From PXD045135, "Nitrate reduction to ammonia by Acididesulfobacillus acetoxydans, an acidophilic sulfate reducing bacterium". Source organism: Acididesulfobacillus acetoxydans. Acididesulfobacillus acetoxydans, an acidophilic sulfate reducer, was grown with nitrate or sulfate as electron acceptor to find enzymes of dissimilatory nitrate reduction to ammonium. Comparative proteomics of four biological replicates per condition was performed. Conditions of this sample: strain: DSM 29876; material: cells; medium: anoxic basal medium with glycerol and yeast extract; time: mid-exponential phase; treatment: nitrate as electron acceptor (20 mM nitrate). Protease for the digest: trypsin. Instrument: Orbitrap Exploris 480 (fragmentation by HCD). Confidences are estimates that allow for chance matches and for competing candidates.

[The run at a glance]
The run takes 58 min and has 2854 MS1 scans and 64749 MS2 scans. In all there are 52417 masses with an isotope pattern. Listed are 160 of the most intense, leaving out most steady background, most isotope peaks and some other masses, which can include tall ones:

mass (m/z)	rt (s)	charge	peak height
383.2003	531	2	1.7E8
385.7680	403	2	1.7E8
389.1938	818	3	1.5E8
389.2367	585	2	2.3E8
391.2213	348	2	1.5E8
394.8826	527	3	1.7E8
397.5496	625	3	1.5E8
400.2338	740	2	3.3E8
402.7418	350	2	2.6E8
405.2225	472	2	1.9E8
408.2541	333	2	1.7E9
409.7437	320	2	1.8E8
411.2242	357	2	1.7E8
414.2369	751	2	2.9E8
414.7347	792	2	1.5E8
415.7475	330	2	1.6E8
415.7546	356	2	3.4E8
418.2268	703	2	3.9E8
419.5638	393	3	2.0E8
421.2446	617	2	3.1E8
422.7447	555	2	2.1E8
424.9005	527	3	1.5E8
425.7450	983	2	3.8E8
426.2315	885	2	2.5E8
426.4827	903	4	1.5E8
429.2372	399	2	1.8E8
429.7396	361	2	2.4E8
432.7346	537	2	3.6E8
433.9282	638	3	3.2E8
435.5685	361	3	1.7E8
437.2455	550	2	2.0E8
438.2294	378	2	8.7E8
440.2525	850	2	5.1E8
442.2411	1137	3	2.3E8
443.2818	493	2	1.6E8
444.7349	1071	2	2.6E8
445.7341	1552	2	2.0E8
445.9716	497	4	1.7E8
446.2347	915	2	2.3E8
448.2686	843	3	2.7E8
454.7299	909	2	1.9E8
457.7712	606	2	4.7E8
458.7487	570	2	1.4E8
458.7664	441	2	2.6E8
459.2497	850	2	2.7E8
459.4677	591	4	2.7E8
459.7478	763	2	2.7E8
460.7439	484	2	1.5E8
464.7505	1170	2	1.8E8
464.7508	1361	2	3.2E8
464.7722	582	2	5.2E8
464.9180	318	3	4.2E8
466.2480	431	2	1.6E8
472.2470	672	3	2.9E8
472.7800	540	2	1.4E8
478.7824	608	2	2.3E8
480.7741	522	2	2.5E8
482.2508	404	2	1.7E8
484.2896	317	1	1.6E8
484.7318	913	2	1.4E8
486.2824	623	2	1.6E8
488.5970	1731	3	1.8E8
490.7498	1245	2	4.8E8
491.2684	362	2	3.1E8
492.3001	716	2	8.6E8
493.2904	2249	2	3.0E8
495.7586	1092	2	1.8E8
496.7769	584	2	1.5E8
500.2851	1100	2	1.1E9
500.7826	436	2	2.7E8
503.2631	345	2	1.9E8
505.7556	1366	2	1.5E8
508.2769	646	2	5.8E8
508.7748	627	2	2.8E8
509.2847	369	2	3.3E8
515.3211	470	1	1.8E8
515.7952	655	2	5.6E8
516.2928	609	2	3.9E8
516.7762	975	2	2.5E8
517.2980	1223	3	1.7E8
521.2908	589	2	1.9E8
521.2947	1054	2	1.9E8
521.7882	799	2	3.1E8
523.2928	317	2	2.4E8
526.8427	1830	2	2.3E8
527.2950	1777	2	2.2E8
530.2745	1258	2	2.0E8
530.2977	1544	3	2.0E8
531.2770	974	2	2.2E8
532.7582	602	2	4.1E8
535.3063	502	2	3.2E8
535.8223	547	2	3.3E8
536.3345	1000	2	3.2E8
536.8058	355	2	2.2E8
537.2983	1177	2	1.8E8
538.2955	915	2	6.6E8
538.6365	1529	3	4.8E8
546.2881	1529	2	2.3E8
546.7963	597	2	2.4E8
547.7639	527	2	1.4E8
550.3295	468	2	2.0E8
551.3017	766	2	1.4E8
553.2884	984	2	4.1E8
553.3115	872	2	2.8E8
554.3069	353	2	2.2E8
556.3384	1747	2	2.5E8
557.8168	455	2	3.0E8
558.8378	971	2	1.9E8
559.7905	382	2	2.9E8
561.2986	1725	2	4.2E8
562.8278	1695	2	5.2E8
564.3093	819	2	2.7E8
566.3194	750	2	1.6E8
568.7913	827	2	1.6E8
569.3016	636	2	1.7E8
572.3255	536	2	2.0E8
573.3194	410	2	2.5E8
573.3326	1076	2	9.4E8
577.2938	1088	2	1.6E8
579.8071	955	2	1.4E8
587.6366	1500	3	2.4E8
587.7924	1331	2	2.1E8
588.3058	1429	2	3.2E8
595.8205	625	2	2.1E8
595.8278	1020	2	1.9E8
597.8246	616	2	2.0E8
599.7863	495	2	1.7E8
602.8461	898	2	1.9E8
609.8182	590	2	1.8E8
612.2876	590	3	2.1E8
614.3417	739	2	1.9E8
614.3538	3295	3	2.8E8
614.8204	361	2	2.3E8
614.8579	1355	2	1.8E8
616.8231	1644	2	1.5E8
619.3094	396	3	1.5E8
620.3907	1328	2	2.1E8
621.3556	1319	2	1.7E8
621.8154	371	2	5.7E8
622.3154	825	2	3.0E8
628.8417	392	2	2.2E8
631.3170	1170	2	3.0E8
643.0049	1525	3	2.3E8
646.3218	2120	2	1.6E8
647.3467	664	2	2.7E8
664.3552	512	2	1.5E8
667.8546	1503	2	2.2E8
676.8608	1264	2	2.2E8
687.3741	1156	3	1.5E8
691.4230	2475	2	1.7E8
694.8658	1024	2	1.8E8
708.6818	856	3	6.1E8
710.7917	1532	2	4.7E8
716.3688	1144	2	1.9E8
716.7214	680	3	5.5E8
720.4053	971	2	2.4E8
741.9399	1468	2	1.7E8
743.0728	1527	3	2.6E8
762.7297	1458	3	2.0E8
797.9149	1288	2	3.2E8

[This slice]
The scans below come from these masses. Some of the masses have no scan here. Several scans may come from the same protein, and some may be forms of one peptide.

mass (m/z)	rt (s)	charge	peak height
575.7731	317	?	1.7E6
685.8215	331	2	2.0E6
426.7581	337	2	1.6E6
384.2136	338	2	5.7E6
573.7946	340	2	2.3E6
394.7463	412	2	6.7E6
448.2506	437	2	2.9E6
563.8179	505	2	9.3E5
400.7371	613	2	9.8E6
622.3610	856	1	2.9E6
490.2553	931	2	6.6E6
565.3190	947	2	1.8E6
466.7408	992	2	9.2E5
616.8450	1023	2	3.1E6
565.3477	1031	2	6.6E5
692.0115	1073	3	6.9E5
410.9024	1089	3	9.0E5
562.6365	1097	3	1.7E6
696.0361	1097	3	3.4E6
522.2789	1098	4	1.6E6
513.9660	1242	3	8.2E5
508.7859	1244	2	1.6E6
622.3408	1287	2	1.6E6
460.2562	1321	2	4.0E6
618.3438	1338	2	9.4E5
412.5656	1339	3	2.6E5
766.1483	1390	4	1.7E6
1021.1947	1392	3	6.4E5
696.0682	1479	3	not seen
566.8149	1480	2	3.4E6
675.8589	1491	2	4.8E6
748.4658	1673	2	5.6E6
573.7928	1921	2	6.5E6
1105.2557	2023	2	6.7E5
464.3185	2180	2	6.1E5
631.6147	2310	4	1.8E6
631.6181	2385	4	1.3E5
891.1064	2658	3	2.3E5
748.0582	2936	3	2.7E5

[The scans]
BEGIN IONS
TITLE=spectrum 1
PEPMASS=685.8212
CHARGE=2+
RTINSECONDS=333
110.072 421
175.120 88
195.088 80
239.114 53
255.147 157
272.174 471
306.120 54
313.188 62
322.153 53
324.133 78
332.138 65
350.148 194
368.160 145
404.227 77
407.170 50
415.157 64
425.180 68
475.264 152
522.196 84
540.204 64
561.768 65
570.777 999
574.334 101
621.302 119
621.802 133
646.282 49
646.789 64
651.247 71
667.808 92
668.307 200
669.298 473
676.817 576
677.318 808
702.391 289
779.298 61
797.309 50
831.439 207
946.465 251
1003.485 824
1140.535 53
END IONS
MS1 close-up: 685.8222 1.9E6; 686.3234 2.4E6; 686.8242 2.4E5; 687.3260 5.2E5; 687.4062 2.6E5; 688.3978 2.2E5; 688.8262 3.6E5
Explained peaks: immonium H (110.072) | y1+ (175.120) | HG internal (195.088) | TH internal (239.114) | b3-H2O+ (350.148) | b3+ (368.160) | y4+ (404.227) | b4-H2O+ (407.170) | b4+ (425.180) | y5+ (475.264) | b5-H2O+ (522.196) | b5+ (540.204) | y12-H2O++ (561.768) | y12++ (570.777) | y6+ (574.334) | y13++ (621.302) | y13++ 13C (621.802) | b6-H2O+ (651.247) | precursor-H2O++ (676.817) | precursor-H2O++ 13C (677.318) | y8+ (702.391) | b8-H2O+ (779.298) | b8+ (797.309) | y9+ (831.439) | y10+ (946.465) | y11+ (1003.485) | y12+ (1140.535)
Best candidate: ETHGDEGAVAGATR
Conf.: 0.99
Other possibilities: n/a

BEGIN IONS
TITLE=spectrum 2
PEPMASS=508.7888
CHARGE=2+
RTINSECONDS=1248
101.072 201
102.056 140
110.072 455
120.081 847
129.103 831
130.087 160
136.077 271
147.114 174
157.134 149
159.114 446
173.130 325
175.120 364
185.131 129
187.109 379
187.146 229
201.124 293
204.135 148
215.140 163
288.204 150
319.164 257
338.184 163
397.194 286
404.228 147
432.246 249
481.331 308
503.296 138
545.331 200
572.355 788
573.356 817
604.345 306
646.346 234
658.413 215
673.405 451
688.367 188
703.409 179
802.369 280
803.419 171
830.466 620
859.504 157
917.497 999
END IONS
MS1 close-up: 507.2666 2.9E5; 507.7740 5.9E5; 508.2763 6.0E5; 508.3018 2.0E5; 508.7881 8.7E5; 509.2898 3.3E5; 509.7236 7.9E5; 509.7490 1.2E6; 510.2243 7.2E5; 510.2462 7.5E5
Explained peaks: y1-H2O+ (129.103) | y1-NH3+ (130.087) | y1+ (147.114) | a2+ (159.114) | b2+ (187.109) | y2+ (204.135) | y3+ (319.164) | y4+ (432.246) | y5+ (545.331) | y6+ (658.413) | y8+ (830.466) | y9+ (917.497)
Best candidate: VSGDILLDGK
Conf.: 0.99
Other possibilities: n/a

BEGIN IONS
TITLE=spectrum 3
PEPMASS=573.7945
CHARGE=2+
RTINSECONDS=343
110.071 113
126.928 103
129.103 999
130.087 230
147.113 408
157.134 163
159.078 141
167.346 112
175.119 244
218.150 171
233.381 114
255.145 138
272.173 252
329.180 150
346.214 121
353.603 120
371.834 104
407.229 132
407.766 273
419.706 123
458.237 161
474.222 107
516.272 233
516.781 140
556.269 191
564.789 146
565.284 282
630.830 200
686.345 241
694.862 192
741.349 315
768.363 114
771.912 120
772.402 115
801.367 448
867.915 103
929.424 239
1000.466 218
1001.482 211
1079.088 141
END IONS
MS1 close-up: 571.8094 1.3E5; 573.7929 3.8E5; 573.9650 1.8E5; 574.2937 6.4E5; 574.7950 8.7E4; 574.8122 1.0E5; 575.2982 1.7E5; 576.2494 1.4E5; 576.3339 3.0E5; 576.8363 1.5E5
Explained peaks: y1-H2O+ (129.103) | y1-NH3+ (130.087) | y1+ (147.113) | a2+ (159.078) | y2+ (218.150) | y3-NH3+ (329.180) | y3+ (346.214) | y9++ (516.272) | precursor-H2O++ (564.789) | precursor-NH3++ (565.284) | b6+ (686.345) | b7+ (801.367) | b8+ (929.424) | b9+ (1000.466)
Best candidate: DALRETDQAK
Conf.: 0.99
Other possibilities: n/a

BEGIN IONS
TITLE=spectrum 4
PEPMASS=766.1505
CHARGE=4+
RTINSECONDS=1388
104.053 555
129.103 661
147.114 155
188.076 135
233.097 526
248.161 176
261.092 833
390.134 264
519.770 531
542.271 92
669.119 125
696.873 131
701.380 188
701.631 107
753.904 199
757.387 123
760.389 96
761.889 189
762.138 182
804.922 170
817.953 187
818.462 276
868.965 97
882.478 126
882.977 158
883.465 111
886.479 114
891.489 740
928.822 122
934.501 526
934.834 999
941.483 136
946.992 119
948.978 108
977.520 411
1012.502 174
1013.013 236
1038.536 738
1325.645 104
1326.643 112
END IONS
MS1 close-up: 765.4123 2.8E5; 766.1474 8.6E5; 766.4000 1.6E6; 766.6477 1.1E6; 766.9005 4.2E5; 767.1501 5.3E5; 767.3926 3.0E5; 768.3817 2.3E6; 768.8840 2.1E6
Explained peaks: immonium M (104.053) | y1-H2O+ (129.103) | y1+ (147.114) | a2+ (233.097) | y2+ (248.161) | b2+ (261.092) | b3+ (390.134) | y9++ (519.770) | y4+ (542.271) | y13-H2O++ (760.389) | precursor-NH3++++ (761.889) | precursor-NH3++++ 13C (762.138) | y14++ (804.922) | y15++ (868.965) | y24+++ (891.489) | y25+++ (934.501) | y25+++ 13C (934.834) | y8+ (941.483) | y26+++ (977.520) | y9+ (1038.536) | b12+ (1325.645) | b12+ 13C (1326.643)
Best candidate: MEEPMRPQGVGLKAEELKPGQTLYMTK
Conf.: 0.90
Other possibilities: n/a

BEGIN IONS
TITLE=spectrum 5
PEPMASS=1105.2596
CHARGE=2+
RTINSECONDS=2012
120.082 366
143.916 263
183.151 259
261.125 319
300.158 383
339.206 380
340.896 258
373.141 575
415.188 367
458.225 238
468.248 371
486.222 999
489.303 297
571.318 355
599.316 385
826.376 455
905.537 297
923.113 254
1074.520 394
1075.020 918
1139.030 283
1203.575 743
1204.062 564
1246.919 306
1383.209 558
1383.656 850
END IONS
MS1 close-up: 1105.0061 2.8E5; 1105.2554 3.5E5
Explained peaks: none
Best candidate: unidentified

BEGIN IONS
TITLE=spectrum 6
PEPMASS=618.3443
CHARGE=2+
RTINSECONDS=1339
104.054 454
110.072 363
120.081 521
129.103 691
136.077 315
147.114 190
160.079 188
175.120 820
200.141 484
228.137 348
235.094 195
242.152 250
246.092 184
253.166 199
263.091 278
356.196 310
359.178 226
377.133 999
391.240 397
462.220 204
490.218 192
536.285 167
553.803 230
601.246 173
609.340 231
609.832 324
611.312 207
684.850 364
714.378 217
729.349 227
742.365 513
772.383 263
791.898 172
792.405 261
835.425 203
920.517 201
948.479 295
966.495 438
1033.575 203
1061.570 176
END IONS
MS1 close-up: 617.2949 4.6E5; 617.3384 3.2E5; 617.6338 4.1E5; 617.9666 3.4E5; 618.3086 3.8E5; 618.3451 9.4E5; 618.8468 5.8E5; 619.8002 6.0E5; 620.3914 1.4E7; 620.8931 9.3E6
Explained peaks: immonium F (120.081) | y1+ (175.120) | b2-NH3+ (253.166) | precursor-H2O++ (609.340) | precursor-NH3++ (609.832) | b6+ (714.378) | b8+ (948.479) | y8+ (966.495) | a9+ (1033.575) | b9+ (1061.570)
Best candidate: IRESVESFLR
Conf.: 0.90
Other possibilities: n/a

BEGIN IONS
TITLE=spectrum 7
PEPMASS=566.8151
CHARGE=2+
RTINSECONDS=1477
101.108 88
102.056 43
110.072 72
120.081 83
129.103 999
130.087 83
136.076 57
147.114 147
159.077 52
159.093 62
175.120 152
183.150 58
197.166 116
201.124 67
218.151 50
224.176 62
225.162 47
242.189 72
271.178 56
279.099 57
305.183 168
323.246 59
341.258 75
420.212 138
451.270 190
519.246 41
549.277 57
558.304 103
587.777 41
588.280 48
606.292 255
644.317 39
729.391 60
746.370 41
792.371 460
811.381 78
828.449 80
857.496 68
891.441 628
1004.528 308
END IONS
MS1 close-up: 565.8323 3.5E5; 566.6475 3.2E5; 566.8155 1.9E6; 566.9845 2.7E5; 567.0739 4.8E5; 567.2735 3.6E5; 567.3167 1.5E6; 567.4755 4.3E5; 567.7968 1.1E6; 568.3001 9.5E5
Explained peaks: a1+ (101.108) | y1-H2O+ (129.103) | y1-NH3+ (130.087) | y1+ (147.114) | SA internal (159.077) | immonium W (159.093) | y2-NH3+ (201.124) | y2+ (218.151) | b2-H2O+ (224.176) | b2-NH3+ (225.162) | b2+ (242.189) | y3+ (305.183) | b3-H2O+ (323.246) | b3+ (341.258) | y4+ (420.212) | precursor-NH3++ (558.304) | y5-H2O+ (588.280) | y5+ (606.292) | y6+ (792.371) | b6+ (828.449) | y7+ (891.441) | y8+ (1004.528)
Best candidate: KLVWWDSAK
Conf.: 0.99
Other possibilities: n/a

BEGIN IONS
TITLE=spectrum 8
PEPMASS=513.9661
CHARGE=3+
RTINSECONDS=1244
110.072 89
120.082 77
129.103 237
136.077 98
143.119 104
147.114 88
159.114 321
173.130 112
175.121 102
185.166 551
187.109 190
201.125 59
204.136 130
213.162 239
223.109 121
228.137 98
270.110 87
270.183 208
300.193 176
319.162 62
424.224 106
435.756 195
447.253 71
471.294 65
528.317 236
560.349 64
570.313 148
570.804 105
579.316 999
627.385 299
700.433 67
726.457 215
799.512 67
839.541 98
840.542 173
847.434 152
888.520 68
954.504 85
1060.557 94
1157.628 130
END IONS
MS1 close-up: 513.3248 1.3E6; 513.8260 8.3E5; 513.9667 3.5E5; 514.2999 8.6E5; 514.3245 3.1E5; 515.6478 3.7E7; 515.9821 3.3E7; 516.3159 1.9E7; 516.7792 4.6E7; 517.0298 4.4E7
Explained peaks: y1-H2O+ (129.103) | y1+ (147.114) | TV-CO internal (173.130) | a2+ (185.166) | y2-NH3+ (187.109) | TV internal (201.125) | y2+ (204.136) | b2+ (213.162) | VQ internal (228.137) | PGD internal (270.110) | b3+ (270.183) | y3+ (319.162) | y8-H2O++ (435.756) | y5+ (560.349) | y11-H2O++ (570.313) | y11-NH3++ (570.804) | y11++ (579.316) | y8+ (888.520) | y10+ (1060.557) | y11+ (1157.628)
Best candidate: VIGLPGDTVQIKDGK
Conf.: 0.99
Other possibilities: n/a
Likely also present: SVIVVGPNLK (2+, m/z 513.32): b3+ (300.193) | y4+ (471.294) | y5+ (528.317) | y6+ (627.385) | y7+ (726.457) | y8+ (839.541)

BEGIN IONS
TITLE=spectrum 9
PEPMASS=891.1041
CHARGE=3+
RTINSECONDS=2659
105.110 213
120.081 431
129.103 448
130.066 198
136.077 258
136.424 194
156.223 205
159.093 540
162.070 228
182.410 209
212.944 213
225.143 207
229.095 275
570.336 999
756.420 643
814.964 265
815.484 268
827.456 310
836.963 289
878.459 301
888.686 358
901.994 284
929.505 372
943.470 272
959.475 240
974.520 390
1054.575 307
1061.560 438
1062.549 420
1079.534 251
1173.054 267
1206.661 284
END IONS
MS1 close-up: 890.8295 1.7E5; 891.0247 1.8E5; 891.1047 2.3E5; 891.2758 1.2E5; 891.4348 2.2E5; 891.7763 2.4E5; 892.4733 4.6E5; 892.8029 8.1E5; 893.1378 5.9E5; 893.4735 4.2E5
Explained peaks: immonium F (120.081) | immonium W (159.093) | b2+ (229.095) | y5+ (570.336) | y6+ (756.420) | y7+ (827.456) | y8+ (974.520) | y9+ (1061.560)
Best candidate: NNTDPSHLGLFNNWSFAWPANIR
Conf.: 0.90
Other possibilities: n/a

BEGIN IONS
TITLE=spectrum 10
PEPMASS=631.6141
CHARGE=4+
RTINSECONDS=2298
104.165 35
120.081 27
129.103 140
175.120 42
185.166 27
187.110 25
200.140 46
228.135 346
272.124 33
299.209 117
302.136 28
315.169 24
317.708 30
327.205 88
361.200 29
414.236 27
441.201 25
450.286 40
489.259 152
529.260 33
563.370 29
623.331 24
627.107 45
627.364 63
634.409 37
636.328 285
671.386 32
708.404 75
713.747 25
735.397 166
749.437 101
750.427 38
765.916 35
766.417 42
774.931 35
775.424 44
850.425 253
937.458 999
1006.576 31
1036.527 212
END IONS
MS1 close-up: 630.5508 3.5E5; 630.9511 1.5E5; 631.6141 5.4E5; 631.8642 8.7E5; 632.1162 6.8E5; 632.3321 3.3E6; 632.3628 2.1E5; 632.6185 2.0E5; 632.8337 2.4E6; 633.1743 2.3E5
Explained peaks: immonium F (120.081) | y1+ (175.120) | b3+ (272.124) | y5++ (317.708) | y3+ (450.286) | y4+ (563.370) | precursor-H2O++++ (627.107) | precursor-NH3++++ (627.364) | y5+ (634.409) | y12++ (708.404) | y19+++ (713.747) | y6+ (749.437) | b15-H2O++ (765.916) | b15-NH3++ (766.417) | b15++ (774.931)
Best candidate: EAAIKPLGEAKPDLDLLDALFKR
Conf.: 0.90
Other possibilities: n/a
Likely also present: GGLVSDVFGAWR (2+, m/z 632.33): b3+ (228.135) | b4+ (327.205) | y2+ (361.200) | b5+ (414.236) | y4+ (489.259) | y5+ (636.328) | y6+ (735.397) | y7+ (850.425) | y8+ (937.458) | y9+ (1036.527)

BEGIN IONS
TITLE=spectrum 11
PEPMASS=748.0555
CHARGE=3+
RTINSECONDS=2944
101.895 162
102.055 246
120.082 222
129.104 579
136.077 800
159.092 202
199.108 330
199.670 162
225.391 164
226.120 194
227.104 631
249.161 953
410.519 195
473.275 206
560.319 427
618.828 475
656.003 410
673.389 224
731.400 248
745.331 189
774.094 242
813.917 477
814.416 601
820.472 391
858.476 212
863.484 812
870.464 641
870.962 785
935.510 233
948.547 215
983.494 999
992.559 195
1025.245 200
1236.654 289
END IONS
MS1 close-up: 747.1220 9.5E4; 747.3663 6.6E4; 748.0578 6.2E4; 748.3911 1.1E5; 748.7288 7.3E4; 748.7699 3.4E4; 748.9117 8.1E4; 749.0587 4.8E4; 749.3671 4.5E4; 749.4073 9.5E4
Explained peaks: immonium E (102.055) | immonium F (120.082) | immonium Y (136.077) | PE-CO internal (199.108) | PE internal (227.104) | a2+ (249.161) | y5+ (473.275) | y6+ (560.319) | y18+++ (656.003) | y7+ (673.389) | y15++ (813.917) | y15++ 13C (814.416) | y8+ (820.472) | y16++ (870.464) | y16++ 13C (870.962) | y9+ (948.547) | y18++ (983.494)
Best candidate: YIPEISFEEADKFLSGLAGR
Conf.: 0.90
Other possibilities: n/a

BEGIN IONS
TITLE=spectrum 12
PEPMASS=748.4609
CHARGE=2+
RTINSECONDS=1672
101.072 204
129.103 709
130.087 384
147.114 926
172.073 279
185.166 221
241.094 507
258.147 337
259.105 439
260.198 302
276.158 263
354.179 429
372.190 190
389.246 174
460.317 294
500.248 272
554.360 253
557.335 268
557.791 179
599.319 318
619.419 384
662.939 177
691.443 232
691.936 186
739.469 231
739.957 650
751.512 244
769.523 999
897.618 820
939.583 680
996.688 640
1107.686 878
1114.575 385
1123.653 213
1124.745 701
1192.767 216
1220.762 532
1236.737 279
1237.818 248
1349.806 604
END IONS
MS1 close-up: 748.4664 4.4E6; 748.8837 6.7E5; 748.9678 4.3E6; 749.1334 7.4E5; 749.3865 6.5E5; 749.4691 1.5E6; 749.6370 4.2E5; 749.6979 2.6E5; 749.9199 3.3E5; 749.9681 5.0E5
Explained peaks: immonium Q (101.072) | y1-H2O+ (129.103) | y1-NH3+ (130.087) | y1+ (147.114) | b2+ (172.073) | b3-H2O+ (241.094) | GSI internal (258.147) | b3+ (259.105) | y2+ (260.198) | b4-H2O+ (354.179) | b4+ (372.190) | y4+ (460.317) | b5+ (500.248) | y10-NH3++ (554.360) | b6+ (599.319) | y11++ (619.419) | y12++ (662.939) | y13++ (691.443) | precursor-H2O++ (739.469) | precursor-NH3++ (739.957) | y7-H2O+ (751.512) | y7+ (769.523) | y8+ (897.618) | y9+ (996.688) | b11+ (1123.653) | y10+ (1124.745) | b12+ (1236.737)
Best candidate: NGSIQVKPLVSLLK
Conf.: 0.90
Other possibilities: n/a
Likely also present: IVNIRPVFPALEK (2+, m/z 748.46): y2+ (276.158) | y5+ (557.335) | b8+ (939.583) | b11+ (1220.762) | b12+ (1349.806)

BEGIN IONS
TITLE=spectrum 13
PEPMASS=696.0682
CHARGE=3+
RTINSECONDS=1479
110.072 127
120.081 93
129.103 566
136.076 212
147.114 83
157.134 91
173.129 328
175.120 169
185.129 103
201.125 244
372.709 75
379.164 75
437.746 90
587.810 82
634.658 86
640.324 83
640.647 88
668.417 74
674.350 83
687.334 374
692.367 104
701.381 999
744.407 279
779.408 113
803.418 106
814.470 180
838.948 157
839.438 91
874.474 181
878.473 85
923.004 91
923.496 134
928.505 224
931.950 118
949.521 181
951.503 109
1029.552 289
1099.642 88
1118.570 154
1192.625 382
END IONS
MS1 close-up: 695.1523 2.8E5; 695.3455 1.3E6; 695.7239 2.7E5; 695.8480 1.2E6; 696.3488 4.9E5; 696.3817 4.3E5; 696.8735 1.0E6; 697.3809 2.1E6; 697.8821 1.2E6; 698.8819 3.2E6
Explained peaks: y1-H2O+ (129.103) | y1+ (147.114) | y7++ (437.746) | y7+ (874.474) | y16++ (923.004) | b10+ (1099.642)
Best candidate: LKTDKTIIADLPEKIEMK
Conf.: 0.60
Other possibilities: n/a

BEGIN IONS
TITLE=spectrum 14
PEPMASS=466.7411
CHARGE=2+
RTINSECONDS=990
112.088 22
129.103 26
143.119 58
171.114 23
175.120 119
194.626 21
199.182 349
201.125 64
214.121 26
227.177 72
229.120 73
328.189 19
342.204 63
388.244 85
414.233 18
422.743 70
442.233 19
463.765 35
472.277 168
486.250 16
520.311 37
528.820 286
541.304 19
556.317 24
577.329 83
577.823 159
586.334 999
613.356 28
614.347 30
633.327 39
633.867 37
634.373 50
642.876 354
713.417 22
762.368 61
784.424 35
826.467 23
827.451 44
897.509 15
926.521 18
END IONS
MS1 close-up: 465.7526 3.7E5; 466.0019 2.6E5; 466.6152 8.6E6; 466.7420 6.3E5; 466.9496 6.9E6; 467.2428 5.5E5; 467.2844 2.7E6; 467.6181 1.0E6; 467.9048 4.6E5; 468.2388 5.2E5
Explained peaks: immonium R-NH3 (112.088) | a2+ (143.119) | b2+ (171.114) | y1+ (175.120) | y5+ (633.327) | y6+ (762.368)
Best candidate: GLEDEITR
Conf.: 0.90
Other possibilities: n/a

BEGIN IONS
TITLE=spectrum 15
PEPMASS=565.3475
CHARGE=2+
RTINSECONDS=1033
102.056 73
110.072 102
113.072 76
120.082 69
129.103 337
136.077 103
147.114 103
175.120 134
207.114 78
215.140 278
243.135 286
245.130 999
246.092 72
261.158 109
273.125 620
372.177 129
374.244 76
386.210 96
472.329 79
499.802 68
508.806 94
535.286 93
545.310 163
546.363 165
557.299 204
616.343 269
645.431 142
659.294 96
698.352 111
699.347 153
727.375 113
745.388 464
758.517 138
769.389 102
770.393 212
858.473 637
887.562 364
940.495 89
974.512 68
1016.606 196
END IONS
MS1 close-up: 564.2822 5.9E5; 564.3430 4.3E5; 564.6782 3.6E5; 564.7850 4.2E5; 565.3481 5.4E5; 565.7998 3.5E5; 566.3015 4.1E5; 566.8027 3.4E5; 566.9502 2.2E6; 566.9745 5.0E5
Explained peaks: immonium E (102.056) | y1-H2O+ (129.103) | y1+ (147.114) | a2+ (215.140) | b2+ (243.135) | b3+ (372.177) | y9-H2O++ (499.802) | y9++ (508.806) | y5+ (546.363) | y6+ (645.431) | y7+ (758.517) | y8+ (887.562) | y9+ (1016.606)
Best candidate: IEELVSALKK
Conf.: 0.99
Other possibilities: n/a
Likely also present: GMGLAYATSTR (2+, m/z 564.28): y1+ (175.120) | b3+ (246.092) | y5+ (535.286) | y6+ (698.352) | y7+ (769.389)

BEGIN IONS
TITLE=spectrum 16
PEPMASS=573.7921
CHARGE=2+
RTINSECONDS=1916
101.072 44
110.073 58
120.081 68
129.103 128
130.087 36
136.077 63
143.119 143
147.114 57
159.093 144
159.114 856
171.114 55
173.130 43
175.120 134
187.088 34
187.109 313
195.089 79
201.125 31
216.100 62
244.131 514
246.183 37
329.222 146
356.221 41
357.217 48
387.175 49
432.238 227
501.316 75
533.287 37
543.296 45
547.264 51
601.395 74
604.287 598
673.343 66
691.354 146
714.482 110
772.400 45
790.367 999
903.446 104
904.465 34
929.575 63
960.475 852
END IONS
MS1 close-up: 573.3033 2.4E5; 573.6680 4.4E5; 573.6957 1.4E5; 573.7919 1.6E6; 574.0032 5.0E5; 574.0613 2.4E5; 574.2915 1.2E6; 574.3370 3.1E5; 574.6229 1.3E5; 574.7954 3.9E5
Explained peaks: GL-CO internal (143.119) | immonium W (159.093) | a2+ (159.114) | GL internal (171.114) | y1+ (175.120) | b2+ (187.109) | b3+ (244.131) | a4+ (329.222) | b4+ (357.217) | y6-NH3++ (387.175) | y3+ (432.238) | b5+ (543.296) | y4+ (547.264) | y5+ (604.287) | y6+ (790.367) | y7+ (903.446) | y8+ (960.475)
Best candidate: SVGLWGDAWR
Conf.: 0.99
Other possibilities: n/a
Likely also present: GHPLGATGVSQIIELVK (3+, m/z 573.67): y1+ (147.114) | b2+ (195.089) | y2+ (246.183) | b6+ (533.287) | y5+ (601.395) | b8+ (691.354) | y6+ (714.482) | y8+ (929.575)

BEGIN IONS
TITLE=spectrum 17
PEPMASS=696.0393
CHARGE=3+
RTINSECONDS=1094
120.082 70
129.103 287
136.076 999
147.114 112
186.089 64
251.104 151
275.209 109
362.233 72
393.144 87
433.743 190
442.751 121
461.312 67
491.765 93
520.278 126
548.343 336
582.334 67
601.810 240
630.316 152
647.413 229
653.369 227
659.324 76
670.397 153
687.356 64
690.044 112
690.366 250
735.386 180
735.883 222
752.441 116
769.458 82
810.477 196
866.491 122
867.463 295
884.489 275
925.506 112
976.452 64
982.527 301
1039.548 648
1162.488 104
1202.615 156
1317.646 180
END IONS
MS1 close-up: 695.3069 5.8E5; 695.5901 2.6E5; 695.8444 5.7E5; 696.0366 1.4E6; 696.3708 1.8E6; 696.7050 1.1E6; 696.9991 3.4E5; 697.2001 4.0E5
Explained peaks: y1-H2O+ (129.103) | immonium Y (136.076) | y1+ (147.114) | b2+ (186.089) | y2+ (275.209) | DYGG internal (393.144) | b9-H2O++ (433.743) | b9++ (442.751) | y4+ (461.312) | y9++ (491.765) | y10++ (520.278) | y5+ (548.343) | b6-NH3+ (582.334) | y11++ (601.810) | y6+ (647.413) | b7-NH3+ (653.369) | y12++ (659.324) | b7+ (670.397) | precursor-NH3+++ (690.366) | b8-NH3+ (752.441) | b8+ (769.458) | y7+ (810.477) | b9-NH3+ (867.463) | b9+ (884.489) | y8+ (925.506) | y9+ (982.527) | y10+ (1039.548) | y11+ (1202.615) | y12+ (1317.646)
Best candidate: QGIKTAAVDYGGDYVSSVKK
Conf.: 0.99
Other possibilities: n/a

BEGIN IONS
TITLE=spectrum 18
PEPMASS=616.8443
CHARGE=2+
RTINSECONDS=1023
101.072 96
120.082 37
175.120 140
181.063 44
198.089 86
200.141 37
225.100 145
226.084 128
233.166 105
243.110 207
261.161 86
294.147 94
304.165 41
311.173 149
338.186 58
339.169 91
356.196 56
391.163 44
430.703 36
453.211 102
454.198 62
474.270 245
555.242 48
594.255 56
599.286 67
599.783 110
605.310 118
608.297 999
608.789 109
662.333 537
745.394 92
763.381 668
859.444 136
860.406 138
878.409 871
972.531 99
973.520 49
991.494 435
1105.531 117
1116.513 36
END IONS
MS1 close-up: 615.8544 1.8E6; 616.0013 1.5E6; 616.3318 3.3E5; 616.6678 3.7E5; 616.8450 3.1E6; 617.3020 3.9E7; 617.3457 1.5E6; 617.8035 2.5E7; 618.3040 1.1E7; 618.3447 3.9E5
Explained peaks: immonium Q (101.072) | immonium F (120.082) | y1+ (175.120) | a2+ (233.166) | b2+ (261.161) | y7+ (745.394) | y8+ (859.444) | y9+ (972.531)
Best candidate: LFINGQSQAVR
Conf.: 0.90
Other possibilities: n/a

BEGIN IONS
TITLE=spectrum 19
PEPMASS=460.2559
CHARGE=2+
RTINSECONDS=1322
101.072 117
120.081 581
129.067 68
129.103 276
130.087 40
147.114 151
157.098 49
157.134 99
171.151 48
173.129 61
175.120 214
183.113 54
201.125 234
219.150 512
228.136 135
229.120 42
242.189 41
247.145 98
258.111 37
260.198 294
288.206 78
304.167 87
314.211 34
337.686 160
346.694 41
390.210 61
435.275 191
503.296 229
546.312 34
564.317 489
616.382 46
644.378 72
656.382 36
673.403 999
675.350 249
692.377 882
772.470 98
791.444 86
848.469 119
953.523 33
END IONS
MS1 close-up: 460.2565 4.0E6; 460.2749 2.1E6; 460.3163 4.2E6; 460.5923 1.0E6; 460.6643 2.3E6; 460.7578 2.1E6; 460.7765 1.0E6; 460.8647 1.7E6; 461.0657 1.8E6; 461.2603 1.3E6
Explained peaks: a2+ (101.072) | immonium F (120.081) | b2+ (129.067) | GV-CO internal (129.103) | GV internal (157.098) | y1+ (175.120) | b3+ (228.136) | QE internal (258.111) | y2+ (288.206) | y5-H2O++ (337.686) | y5++ (346.694) | y3+ (435.275) | y4-H2O+ (546.312) | y4+ (564.317) | y5-NH3+ (675.350) | y5+ (692.377) | y6+ (791.444) | y7+ (848.469)
Best candidate: AGVQEFLR
Conf.: 0.99
Other possibilities: n/a
Likely also present: FVGILTNR (2+, m/z 460.27): b2+ (247.145) | b3+ (304.167) | y3+ (390.210) | y4+ (503.296) | y5+ (616.382) | y6+ (673.403) | y7+ (772.470)

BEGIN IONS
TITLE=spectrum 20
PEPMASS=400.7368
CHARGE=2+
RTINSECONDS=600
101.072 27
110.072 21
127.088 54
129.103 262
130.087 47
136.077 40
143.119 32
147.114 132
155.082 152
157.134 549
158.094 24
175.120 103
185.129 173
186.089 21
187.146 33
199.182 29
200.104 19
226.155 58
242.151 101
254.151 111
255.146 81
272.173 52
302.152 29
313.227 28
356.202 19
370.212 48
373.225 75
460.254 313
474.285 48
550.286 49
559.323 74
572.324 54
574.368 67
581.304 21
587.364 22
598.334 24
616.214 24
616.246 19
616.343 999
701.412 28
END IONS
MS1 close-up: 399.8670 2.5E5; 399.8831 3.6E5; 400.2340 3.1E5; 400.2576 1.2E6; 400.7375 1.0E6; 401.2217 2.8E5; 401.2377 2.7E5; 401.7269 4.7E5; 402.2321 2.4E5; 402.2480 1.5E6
Explained peaks: a2+ (157.134) | y1-NH3+ (158.094) | y1+ (175.120) | b2+ (185.129) | b3+ (242.151) | y2-NH3+ (255.146) | y2+ (272.173) | y3+ (373.225) | y4+ (460.254) | y5+ (559.323) | y6-H2O+ (598.334) | y6+ (616.343)
Best candidate: ALGVSTPR
Conf.: 0.99
Other possibilities: n/a

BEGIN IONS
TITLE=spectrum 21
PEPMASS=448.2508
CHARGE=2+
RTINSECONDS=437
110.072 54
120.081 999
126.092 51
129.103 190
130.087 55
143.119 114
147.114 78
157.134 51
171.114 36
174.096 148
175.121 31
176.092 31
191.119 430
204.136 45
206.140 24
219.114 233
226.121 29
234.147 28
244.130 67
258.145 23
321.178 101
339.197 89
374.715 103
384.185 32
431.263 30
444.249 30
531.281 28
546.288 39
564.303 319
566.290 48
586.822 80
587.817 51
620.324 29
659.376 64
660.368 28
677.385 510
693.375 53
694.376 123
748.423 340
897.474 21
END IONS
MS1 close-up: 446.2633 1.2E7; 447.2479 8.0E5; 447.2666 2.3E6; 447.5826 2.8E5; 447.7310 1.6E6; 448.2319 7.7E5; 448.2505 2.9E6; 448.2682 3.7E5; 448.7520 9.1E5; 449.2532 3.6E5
Explained peaks: immonium F (120.081) | y1-H2O+ (129.103) | y1-NH3+ (130.087) | y1+ (147.114) | a2+ (191.119) | b2+ (219.114) | y2+ (234.147) | DK internal (244.130) | y3+ (321.178) | y6++ (339.197) | y7++ (374.715) | y4-H2O+ (431.263) | IDKS internal (444.249) | y5-H2O+ (546.288) | y5+ (564.303) | y6-H2O+ (659.376) | y6+ (677.385) | y7+ (748.423)
Best candidate: FAIDKSSK
Conf.: 0.99
Other possibilities: n/a

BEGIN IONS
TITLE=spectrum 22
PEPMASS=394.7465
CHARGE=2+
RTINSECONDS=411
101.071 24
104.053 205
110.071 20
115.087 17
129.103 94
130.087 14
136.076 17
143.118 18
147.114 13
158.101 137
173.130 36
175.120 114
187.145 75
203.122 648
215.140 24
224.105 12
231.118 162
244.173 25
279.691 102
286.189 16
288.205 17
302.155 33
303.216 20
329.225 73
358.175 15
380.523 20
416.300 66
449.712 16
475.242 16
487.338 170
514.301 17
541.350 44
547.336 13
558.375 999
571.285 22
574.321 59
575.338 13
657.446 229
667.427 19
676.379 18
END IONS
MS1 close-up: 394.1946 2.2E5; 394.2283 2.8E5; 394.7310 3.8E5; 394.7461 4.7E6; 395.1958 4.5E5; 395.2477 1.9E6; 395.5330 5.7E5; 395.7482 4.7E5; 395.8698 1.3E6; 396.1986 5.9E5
Explained peaks: immonium M (104.053) | y1+ (175.120) | a2+ (203.122) | b2+ (231.118) | y4++ (244.173) | y5++ (279.691) | y2-NH3+ (286.189) | b3+ (302.155) | y2+ (303.216) | y6++ (329.225) | y3+ (416.300) | y4+ (487.338) | y5-NH3+ (541.350) | y5+ (558.375) | y6+ (657.446)
Best candidate: MVAALKR
Conf.: 0.99
Other possibilities: n/a

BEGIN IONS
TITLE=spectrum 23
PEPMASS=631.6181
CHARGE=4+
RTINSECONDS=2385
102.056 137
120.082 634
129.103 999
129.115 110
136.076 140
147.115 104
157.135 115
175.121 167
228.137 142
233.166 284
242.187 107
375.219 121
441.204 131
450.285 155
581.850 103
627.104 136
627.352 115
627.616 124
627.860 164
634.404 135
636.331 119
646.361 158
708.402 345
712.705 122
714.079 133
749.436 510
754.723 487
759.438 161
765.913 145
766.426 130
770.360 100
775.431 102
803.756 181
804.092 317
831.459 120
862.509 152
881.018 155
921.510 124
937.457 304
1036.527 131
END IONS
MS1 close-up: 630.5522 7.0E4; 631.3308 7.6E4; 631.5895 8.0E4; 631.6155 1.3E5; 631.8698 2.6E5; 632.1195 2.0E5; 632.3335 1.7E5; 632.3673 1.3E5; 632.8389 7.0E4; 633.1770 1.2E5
The same precursor as scan 10. Shared peaks include scan 10's y1+, y3+, y5+, y6+ and y12++.
Explained peaks: a1+ (102.056) | immonium F (120.082) | immonium R (129.115) | y1+ (175.121) | y6++ (375.219) | y3+ (450.285) | precursor-H2O++++ (627.104) | precursor-NH3++++ (627.352) | y5+ (634.404) | y12++ (708.402) | y6+ (749.436) | b15-H2O++ (765.913) | b16++ (831.459) | y7+ (862.509)
Best candidate: EAAIKPLGEAKPDLDLLDALFKR
Conf.: 0.90
Other possibilities: n/a

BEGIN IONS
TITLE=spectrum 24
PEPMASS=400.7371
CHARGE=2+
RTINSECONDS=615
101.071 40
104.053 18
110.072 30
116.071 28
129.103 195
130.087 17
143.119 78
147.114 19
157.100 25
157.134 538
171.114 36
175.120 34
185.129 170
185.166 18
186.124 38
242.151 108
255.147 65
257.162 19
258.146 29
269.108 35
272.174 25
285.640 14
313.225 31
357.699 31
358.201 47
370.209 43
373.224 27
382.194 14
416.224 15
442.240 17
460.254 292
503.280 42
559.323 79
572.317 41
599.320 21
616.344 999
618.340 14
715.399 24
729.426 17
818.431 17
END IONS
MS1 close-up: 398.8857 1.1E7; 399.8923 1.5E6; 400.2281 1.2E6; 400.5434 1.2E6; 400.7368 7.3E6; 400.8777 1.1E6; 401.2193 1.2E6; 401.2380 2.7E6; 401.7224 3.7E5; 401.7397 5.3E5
Same precursor as scan 20 and at about the same time. Recurring here: that scan's b2+, b3+, y1+, y2+, y3+, y4+, y5+ and y6+.
Explained peaks: LG-CO internal (143.119) | a2+ (157.134) | LG internal (171.114) | y1+ (175.120) | b2+ (185.129) | b3+ (242.151) | y2-NH3+ (255.147) | y2+ (272.174) | y3+ (373.224) | y4-H2O+ (442.240) | y4+ (460.254) | y5+ (559.323) | y6-NH3+ (599.320) | y6+ (616.344) | y7+ (729.426)
Best candidate: ALGVSTPR
Conf.: 0.99
Other possibilities: n/a

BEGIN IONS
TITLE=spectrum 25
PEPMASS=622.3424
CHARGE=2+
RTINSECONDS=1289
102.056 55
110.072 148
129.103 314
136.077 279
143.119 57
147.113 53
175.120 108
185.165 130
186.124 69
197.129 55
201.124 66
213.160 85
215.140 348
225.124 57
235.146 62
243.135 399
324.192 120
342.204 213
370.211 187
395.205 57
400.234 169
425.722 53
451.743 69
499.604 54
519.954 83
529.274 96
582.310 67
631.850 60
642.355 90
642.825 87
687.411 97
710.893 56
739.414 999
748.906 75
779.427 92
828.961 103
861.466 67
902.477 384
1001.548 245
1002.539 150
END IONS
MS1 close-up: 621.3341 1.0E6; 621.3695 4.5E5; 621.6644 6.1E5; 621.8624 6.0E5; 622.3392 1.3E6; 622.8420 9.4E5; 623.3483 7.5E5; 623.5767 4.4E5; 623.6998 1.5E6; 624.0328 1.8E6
Explained peaks: a1+ (102.056) | immonium Y (136.077) | y1+ (175.120) | IV-CO internal (185.165) | IV internal (213.160) | a2+ (215.140) | b2-H2O+ (225.124) | b2+ (243.135) | b3-H2O+ (324.192) | b3+ (342.204) | y6++ (370.211) | y3+ (400.234) | y7++ (451.743) | y4+ (529.274) | y5+ (642.355) | y6+ (739.414) | y7+ (902.477) | y8+ (1001.548)
Best candidate: EIVYPIEPQR
Conf.: 0.99
Other possibilities: n/a

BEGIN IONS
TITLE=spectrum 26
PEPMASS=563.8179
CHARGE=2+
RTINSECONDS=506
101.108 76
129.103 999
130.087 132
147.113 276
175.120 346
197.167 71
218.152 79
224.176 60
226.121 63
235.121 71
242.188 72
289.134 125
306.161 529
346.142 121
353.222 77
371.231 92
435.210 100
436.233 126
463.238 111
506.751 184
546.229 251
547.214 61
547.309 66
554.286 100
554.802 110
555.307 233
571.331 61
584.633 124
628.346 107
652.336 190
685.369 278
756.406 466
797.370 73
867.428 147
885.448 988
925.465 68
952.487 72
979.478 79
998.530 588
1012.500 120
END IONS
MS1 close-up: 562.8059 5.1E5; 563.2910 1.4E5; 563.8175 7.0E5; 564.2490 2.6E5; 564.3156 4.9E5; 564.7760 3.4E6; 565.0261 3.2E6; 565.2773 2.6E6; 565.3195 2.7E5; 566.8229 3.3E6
Explained peaks: a1+ (101.108) | y1+ (175.120) | b2-H2O+ (224.176) | b2+ (242.188) | y6-NH3++ (306.161) | b3-H2O+ (353.222) | b3+ (371.231) | precursor-NH3++ (555.307) | y6+ (628.346) | y7+ (685.369) | y8+ (756.406) | y9+ (885.448) | y10+ (998.530)
Best candidate: KLEAGGPGIER
Conf.: 0.99
Other possibilities: n/a

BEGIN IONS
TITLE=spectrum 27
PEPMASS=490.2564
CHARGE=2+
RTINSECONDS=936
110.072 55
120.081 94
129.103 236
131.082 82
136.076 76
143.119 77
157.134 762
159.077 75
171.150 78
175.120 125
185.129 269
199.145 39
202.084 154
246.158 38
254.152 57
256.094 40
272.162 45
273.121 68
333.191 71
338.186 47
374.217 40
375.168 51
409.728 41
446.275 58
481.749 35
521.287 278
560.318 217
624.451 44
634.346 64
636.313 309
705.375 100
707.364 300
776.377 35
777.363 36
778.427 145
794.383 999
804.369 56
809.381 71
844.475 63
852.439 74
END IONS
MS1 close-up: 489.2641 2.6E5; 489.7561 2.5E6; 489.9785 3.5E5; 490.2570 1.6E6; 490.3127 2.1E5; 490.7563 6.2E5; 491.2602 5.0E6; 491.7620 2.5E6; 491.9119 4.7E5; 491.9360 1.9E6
Explained peaks: immonium F (120.081) | y1+ (175.120) | b2+ (202.084) | b3-NH3+ (256.094) | b3+ (273.121) | y3+ (333.191) | y4+ (446.275) | y5+ (560.318) | y7+ (778.427)
Best candidate: SNAFNIASR
Conf.: 0.95
Other possibilities: n/a
Likely also present: ALSADFQAR (2+, m/z 489.75): b2+ (185.129) | y2+ (246.158) | b3+ (272.162) | y3+ (374.217) | y4+ (521.287) | y5+ (636.313) | y7+ (794.383)

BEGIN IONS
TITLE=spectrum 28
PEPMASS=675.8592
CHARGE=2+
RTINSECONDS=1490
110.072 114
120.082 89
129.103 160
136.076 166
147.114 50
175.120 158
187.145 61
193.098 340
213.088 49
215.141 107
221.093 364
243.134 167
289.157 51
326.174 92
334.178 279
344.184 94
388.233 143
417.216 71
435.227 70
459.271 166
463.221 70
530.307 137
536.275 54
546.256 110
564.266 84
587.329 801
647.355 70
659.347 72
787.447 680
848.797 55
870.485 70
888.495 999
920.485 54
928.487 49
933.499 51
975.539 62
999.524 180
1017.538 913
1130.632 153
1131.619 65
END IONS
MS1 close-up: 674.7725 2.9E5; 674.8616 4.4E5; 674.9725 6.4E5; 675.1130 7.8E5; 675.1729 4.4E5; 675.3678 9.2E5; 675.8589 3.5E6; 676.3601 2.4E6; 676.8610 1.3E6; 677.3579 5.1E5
Explained peaks: immonium Y (136.076) | y1+ (175.120) | TL-CO internal (187.145) | a2+ (193.098) | TL internal (215.141) | b2+ (221.093) | IE internal (243.134) | IET-H2O internal (326.174) | b3+ (334.178) | IET internal (344.184) | y4+ (388.233) | a4+ (435.227) | y5+ (459.271) | b4+ (463.221) | y6+ (530.307) | a5+ (536.275) | b5-H2O+ (546.256) | b5+ (564.266) | y7+ (587.329) | b6-H2O+ (659.347) | y9+ (787.447) | y10-H2O+ (870.485) | y10+ (888.495) | y11-H2O+ (999.524) | y11+ (1017.538) | y12+ (1130.632)
Best candidate: GYIETLSGAAGGVR
Conf.: 0.99
Other possibilities: n/a

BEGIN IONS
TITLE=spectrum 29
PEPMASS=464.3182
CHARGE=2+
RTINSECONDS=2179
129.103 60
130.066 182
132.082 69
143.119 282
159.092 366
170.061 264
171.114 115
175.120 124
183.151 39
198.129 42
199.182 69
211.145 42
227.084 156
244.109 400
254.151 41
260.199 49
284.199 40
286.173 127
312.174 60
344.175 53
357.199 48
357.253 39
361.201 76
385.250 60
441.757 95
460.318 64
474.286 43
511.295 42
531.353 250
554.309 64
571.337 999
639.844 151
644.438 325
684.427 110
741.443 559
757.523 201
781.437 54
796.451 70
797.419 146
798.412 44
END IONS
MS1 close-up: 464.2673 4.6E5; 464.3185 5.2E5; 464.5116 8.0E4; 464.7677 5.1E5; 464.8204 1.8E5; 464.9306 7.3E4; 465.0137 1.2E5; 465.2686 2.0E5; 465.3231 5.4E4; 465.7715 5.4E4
Explained peaks: y1-H2O+ (129.103) | a2+ (143.119) | b2+ (171.114) | y2+ (260.199) | b3+ (284.199) | ILAS internal (385.250) | y4+ (460.318) | y5+ (531.353) | y6+ (644.438) | y7+ (757.523)
Best candidate: GLILASLLK
Conf.: 0.99
Other possibilities: n/a
Likely also present: WGLPIWR (2+, m/z 464.27): y1+ (175.120) | b2+ (244.109) | y2+ (361.201) | y3+ (474.286) | y4+ (571.337) | y5+ (684.427) | y6+ (741.443)

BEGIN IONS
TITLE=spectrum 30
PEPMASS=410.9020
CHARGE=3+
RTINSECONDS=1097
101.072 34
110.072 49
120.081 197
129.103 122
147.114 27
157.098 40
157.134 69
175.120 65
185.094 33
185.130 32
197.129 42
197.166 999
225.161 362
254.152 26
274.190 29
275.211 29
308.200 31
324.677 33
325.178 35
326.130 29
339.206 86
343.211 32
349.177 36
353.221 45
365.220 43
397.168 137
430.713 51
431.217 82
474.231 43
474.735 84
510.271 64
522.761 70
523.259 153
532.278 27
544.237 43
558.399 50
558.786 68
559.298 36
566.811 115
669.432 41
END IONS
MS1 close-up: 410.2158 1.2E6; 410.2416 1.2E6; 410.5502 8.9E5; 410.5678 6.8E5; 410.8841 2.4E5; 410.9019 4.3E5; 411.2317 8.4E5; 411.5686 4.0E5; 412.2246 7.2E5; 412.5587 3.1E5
Explained peaks: none
Best candidate: unknown

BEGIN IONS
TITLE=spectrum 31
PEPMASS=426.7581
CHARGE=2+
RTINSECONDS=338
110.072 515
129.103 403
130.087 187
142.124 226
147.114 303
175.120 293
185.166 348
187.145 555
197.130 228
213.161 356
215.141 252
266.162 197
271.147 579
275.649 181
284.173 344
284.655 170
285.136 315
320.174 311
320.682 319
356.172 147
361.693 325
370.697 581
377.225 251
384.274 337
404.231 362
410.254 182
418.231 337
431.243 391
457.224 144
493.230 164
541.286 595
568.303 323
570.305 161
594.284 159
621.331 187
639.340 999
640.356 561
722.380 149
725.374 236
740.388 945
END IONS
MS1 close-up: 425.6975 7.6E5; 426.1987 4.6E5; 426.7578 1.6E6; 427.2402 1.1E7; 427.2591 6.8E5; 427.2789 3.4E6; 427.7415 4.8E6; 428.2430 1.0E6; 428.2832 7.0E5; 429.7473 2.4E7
Explained peaks: immonium H (110.072) | y1+ (175.120) | a2+ (185.166) | b2+ (213.161) | y5++ (271.147) | y6++ (320.682) | y7++ (377.225) | y4+ (404.231) | y5+ (541.286) | y6+ (640.356)
Best candidate: VLVHAGTR
Conf.: 0.99
Other possibilities: n/a
Likely also present: LTAHFHK (2+, m/z 427.24): y1+ (147.114) | b2+ (215.141) | y2+ (284.173) | y3+ (431.243) | y4+ (568.303) | b5+ (570.305) | y5+ (639.340) | y6+ (740.388)

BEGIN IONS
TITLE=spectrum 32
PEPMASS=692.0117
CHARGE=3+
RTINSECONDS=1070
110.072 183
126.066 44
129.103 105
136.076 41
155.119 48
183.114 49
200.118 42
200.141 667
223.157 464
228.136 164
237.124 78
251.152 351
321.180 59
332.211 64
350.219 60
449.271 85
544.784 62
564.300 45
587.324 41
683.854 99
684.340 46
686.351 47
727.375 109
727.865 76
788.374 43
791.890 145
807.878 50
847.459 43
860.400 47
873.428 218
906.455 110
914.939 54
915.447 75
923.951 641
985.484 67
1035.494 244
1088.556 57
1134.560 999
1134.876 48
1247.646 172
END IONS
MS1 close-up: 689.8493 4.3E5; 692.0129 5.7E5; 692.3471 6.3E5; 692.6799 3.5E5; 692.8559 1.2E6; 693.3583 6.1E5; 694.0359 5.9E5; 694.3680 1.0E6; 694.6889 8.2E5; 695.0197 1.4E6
Explained peaks: y1-H2O+ (129.103) | immonium Y (136.076) | a2+ (200.141) | b2+ (228.136) | y3+ (321.180) | y4+ (449.271) | y5+ (564.300) | precursor-NH3+++ (686.351) | y13++ (727.375) | y14++ (791.890) | y15++ (873.428) | y16-H2O++ (914.939) | y16-NH3++ (915.447) | y16++ (923.951)
Best candidate: NITYEGEESRFAIDKSSK
Conf.: 0.90
Other possibilities: n/a

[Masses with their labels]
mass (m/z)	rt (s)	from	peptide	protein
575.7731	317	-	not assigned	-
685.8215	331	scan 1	ETHGDEGAVAGATR	Hut operon positive regulatory protein (A0A8S0W3V9)
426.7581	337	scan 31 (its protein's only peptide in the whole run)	VLVHAGTR	Biotin carboxylase (A0A8S0WGD9) (rests on one peptide)
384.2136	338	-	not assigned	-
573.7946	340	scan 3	DALRETDQAK	mutS2
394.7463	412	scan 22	MVAALKR	Ferredoxin hydrogenase (A0A8S0VY21)
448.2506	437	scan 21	FAIDKSSK	Ferredoxin hydrogenase (A0A8S0VY21)
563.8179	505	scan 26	KLEAGGPGIER	Helicase SWF/SNF-related protein (A0A8S0Y2V0)
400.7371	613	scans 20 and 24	ALGVSTPR	Dipeptide transport system permease protein DppC (A0A8S0XC83)
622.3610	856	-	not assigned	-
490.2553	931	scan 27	SNAFNIASR	mutS2
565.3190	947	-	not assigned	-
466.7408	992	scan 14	GLEDEITR	mutS2
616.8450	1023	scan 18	LFINGQSQAVR	Antidote-toxin recognition MazE (A0A8S0WVF2)
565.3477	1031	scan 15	IEELVSALKK	Phosphate import ATP-binding protein PstB 2 (A0A8S0VW42)
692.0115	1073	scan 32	NITYEGEESRFAIDKSSK	Ferredoxin hydrogenase (A0A8S0VY21)
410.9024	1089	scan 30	not assigned	-
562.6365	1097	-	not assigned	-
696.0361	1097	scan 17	QGIKTAAVDYGGDYVSSVKK	Hut operon positive regulatory protein (A0A8S0W3V9)
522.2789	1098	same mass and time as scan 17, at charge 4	QGIKTAAVDYGGDYVSSVKK	Hut operon positive regulatory protein (A0A8S0W3V9)
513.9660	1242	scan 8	VIGLPGDTVQIKDGK	Signal peptidase I (A0A8S0X055)
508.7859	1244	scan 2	VSGDILLDGK	Phosphate import ATP-binding protein PstB 2 (A0A8S0VW42)
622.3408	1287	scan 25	EIVYPIEPQR	mutS2
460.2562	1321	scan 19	AGVQEFLR	mutS2
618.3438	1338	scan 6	IRESVESFLR	mutS2
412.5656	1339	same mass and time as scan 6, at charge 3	IRESVESFLR	mutS2
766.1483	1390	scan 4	MEEPMRPQGVGLKAEELKPGQTLYMTK	mutS2
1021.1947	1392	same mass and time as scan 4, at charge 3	MEEPMRPQGVGLKAEELKPGQTLYMTK	mutS2
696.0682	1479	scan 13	LKTDKTIIADLPEKIEMK (uncertain)	Helicase SWF/SNF-related protein (A0A8S0Y2V0), if the peptide is right
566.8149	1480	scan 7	KLVWWDSAK	Formate dehydrogenase, nitrate-inducible, major subunit (A0A8S0VXR2)
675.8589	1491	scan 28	GYIETLSGAAGGVR	Phosphoribosyl transferase domain protein (A0A8S0W6J1)
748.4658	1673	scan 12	NGSIQVKPLVSLLK	Formate dehydrogenase, nitrate-inducible, major subunit (A0A8S0VXR2)
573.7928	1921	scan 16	SVGLWGDAWR	Dipeptide transport system permease protein DppC (A0A8S0XC83)
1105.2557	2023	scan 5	not assigned	-
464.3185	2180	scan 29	GLILASLLK	Helicase SWF/SNF-related protein (A0A8S0Y2V0)
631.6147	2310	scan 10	EAAIKPLGEAKPDLDLLDALFKR	Formate dehydrogenase, nitrate-inducible, major subunit (A0A8S0VXR2)
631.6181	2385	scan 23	EAAIKPLGEAKPDLDLLDALFKR	Formate dehydrogenase, nitrate-inducible, major subunit (A0A8S0VXR2)
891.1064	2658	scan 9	NNTDPSHLGLFNNWSFAWPANIR	Formate dehydrogenase, nitrate-inducible, major subunit (A0A8S0VXR2)
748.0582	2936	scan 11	YIPEISFEEADKFLSGLAGR	Phosphoribosyl transferase domain protein (A0A8S0W6J1)

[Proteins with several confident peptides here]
- Scans 1 and 17: 2 peptides of Hut operon positive regulatory protein (DEACI_2584, A0A8S0W3V9). These scans cover residues 34-53 and 70-83 of its 141 residues.
- Scans 2 and 15: 2 peptides of Phosphate import ATP-binding protein PstB 2 (DEACI_0985, A0A8S0VW42). These scans cover residues 61-70 and 184-193 of its 249 residues.
- Scans 3, 4, 6, 14, 19, 25 and 27: 7 peptides of Endonuclease MutS2 (mutS2, A0A8S0XAJ9). These scans cover residues 47-56, 120-137, 167-176, 487-495, 623-649 and 756-763 of its 789 residues.
- Scans 7, 9, 10, 12 and 23: 4 peptides of Formate dehydrogenase, nitrate-inducible, major subunit (DEACI_2866, A0A8S0VXR2). These scans cover residues 277-290, 415-437, 519-541 and 561-569 of its 811 residues.
- Scans 11 and 28: 2 peptides of Phosphoribosyl transferase domain protein (DEACI_0523, A0A8S0W6J1). These scans cover residues 61-94 of its 273 residues.
- Scans 16, 20 and 24: 2 peptides of Dipeptide transport system permease protein DppC (DEACI_2839, A0A8S0XC83). These scans cover residues 7-16 and 190-197 of its 292 residues.
- Scans 21, 22 and 32: 3 peptides of Ferredoxin hydrogenase (DEACI_0388, A0A8S0VY21). These scans cover residues 126-143 and 258-264 of its 580 residues.
- Scans 26 and 29: 2 peptides of Helicase SWF/SNF-related protein (DEACI_1878, A0A8S0Y2V0). These scans cover residues 677-687 and 689-697 of its 892 residues. Scan 13 may belong here too.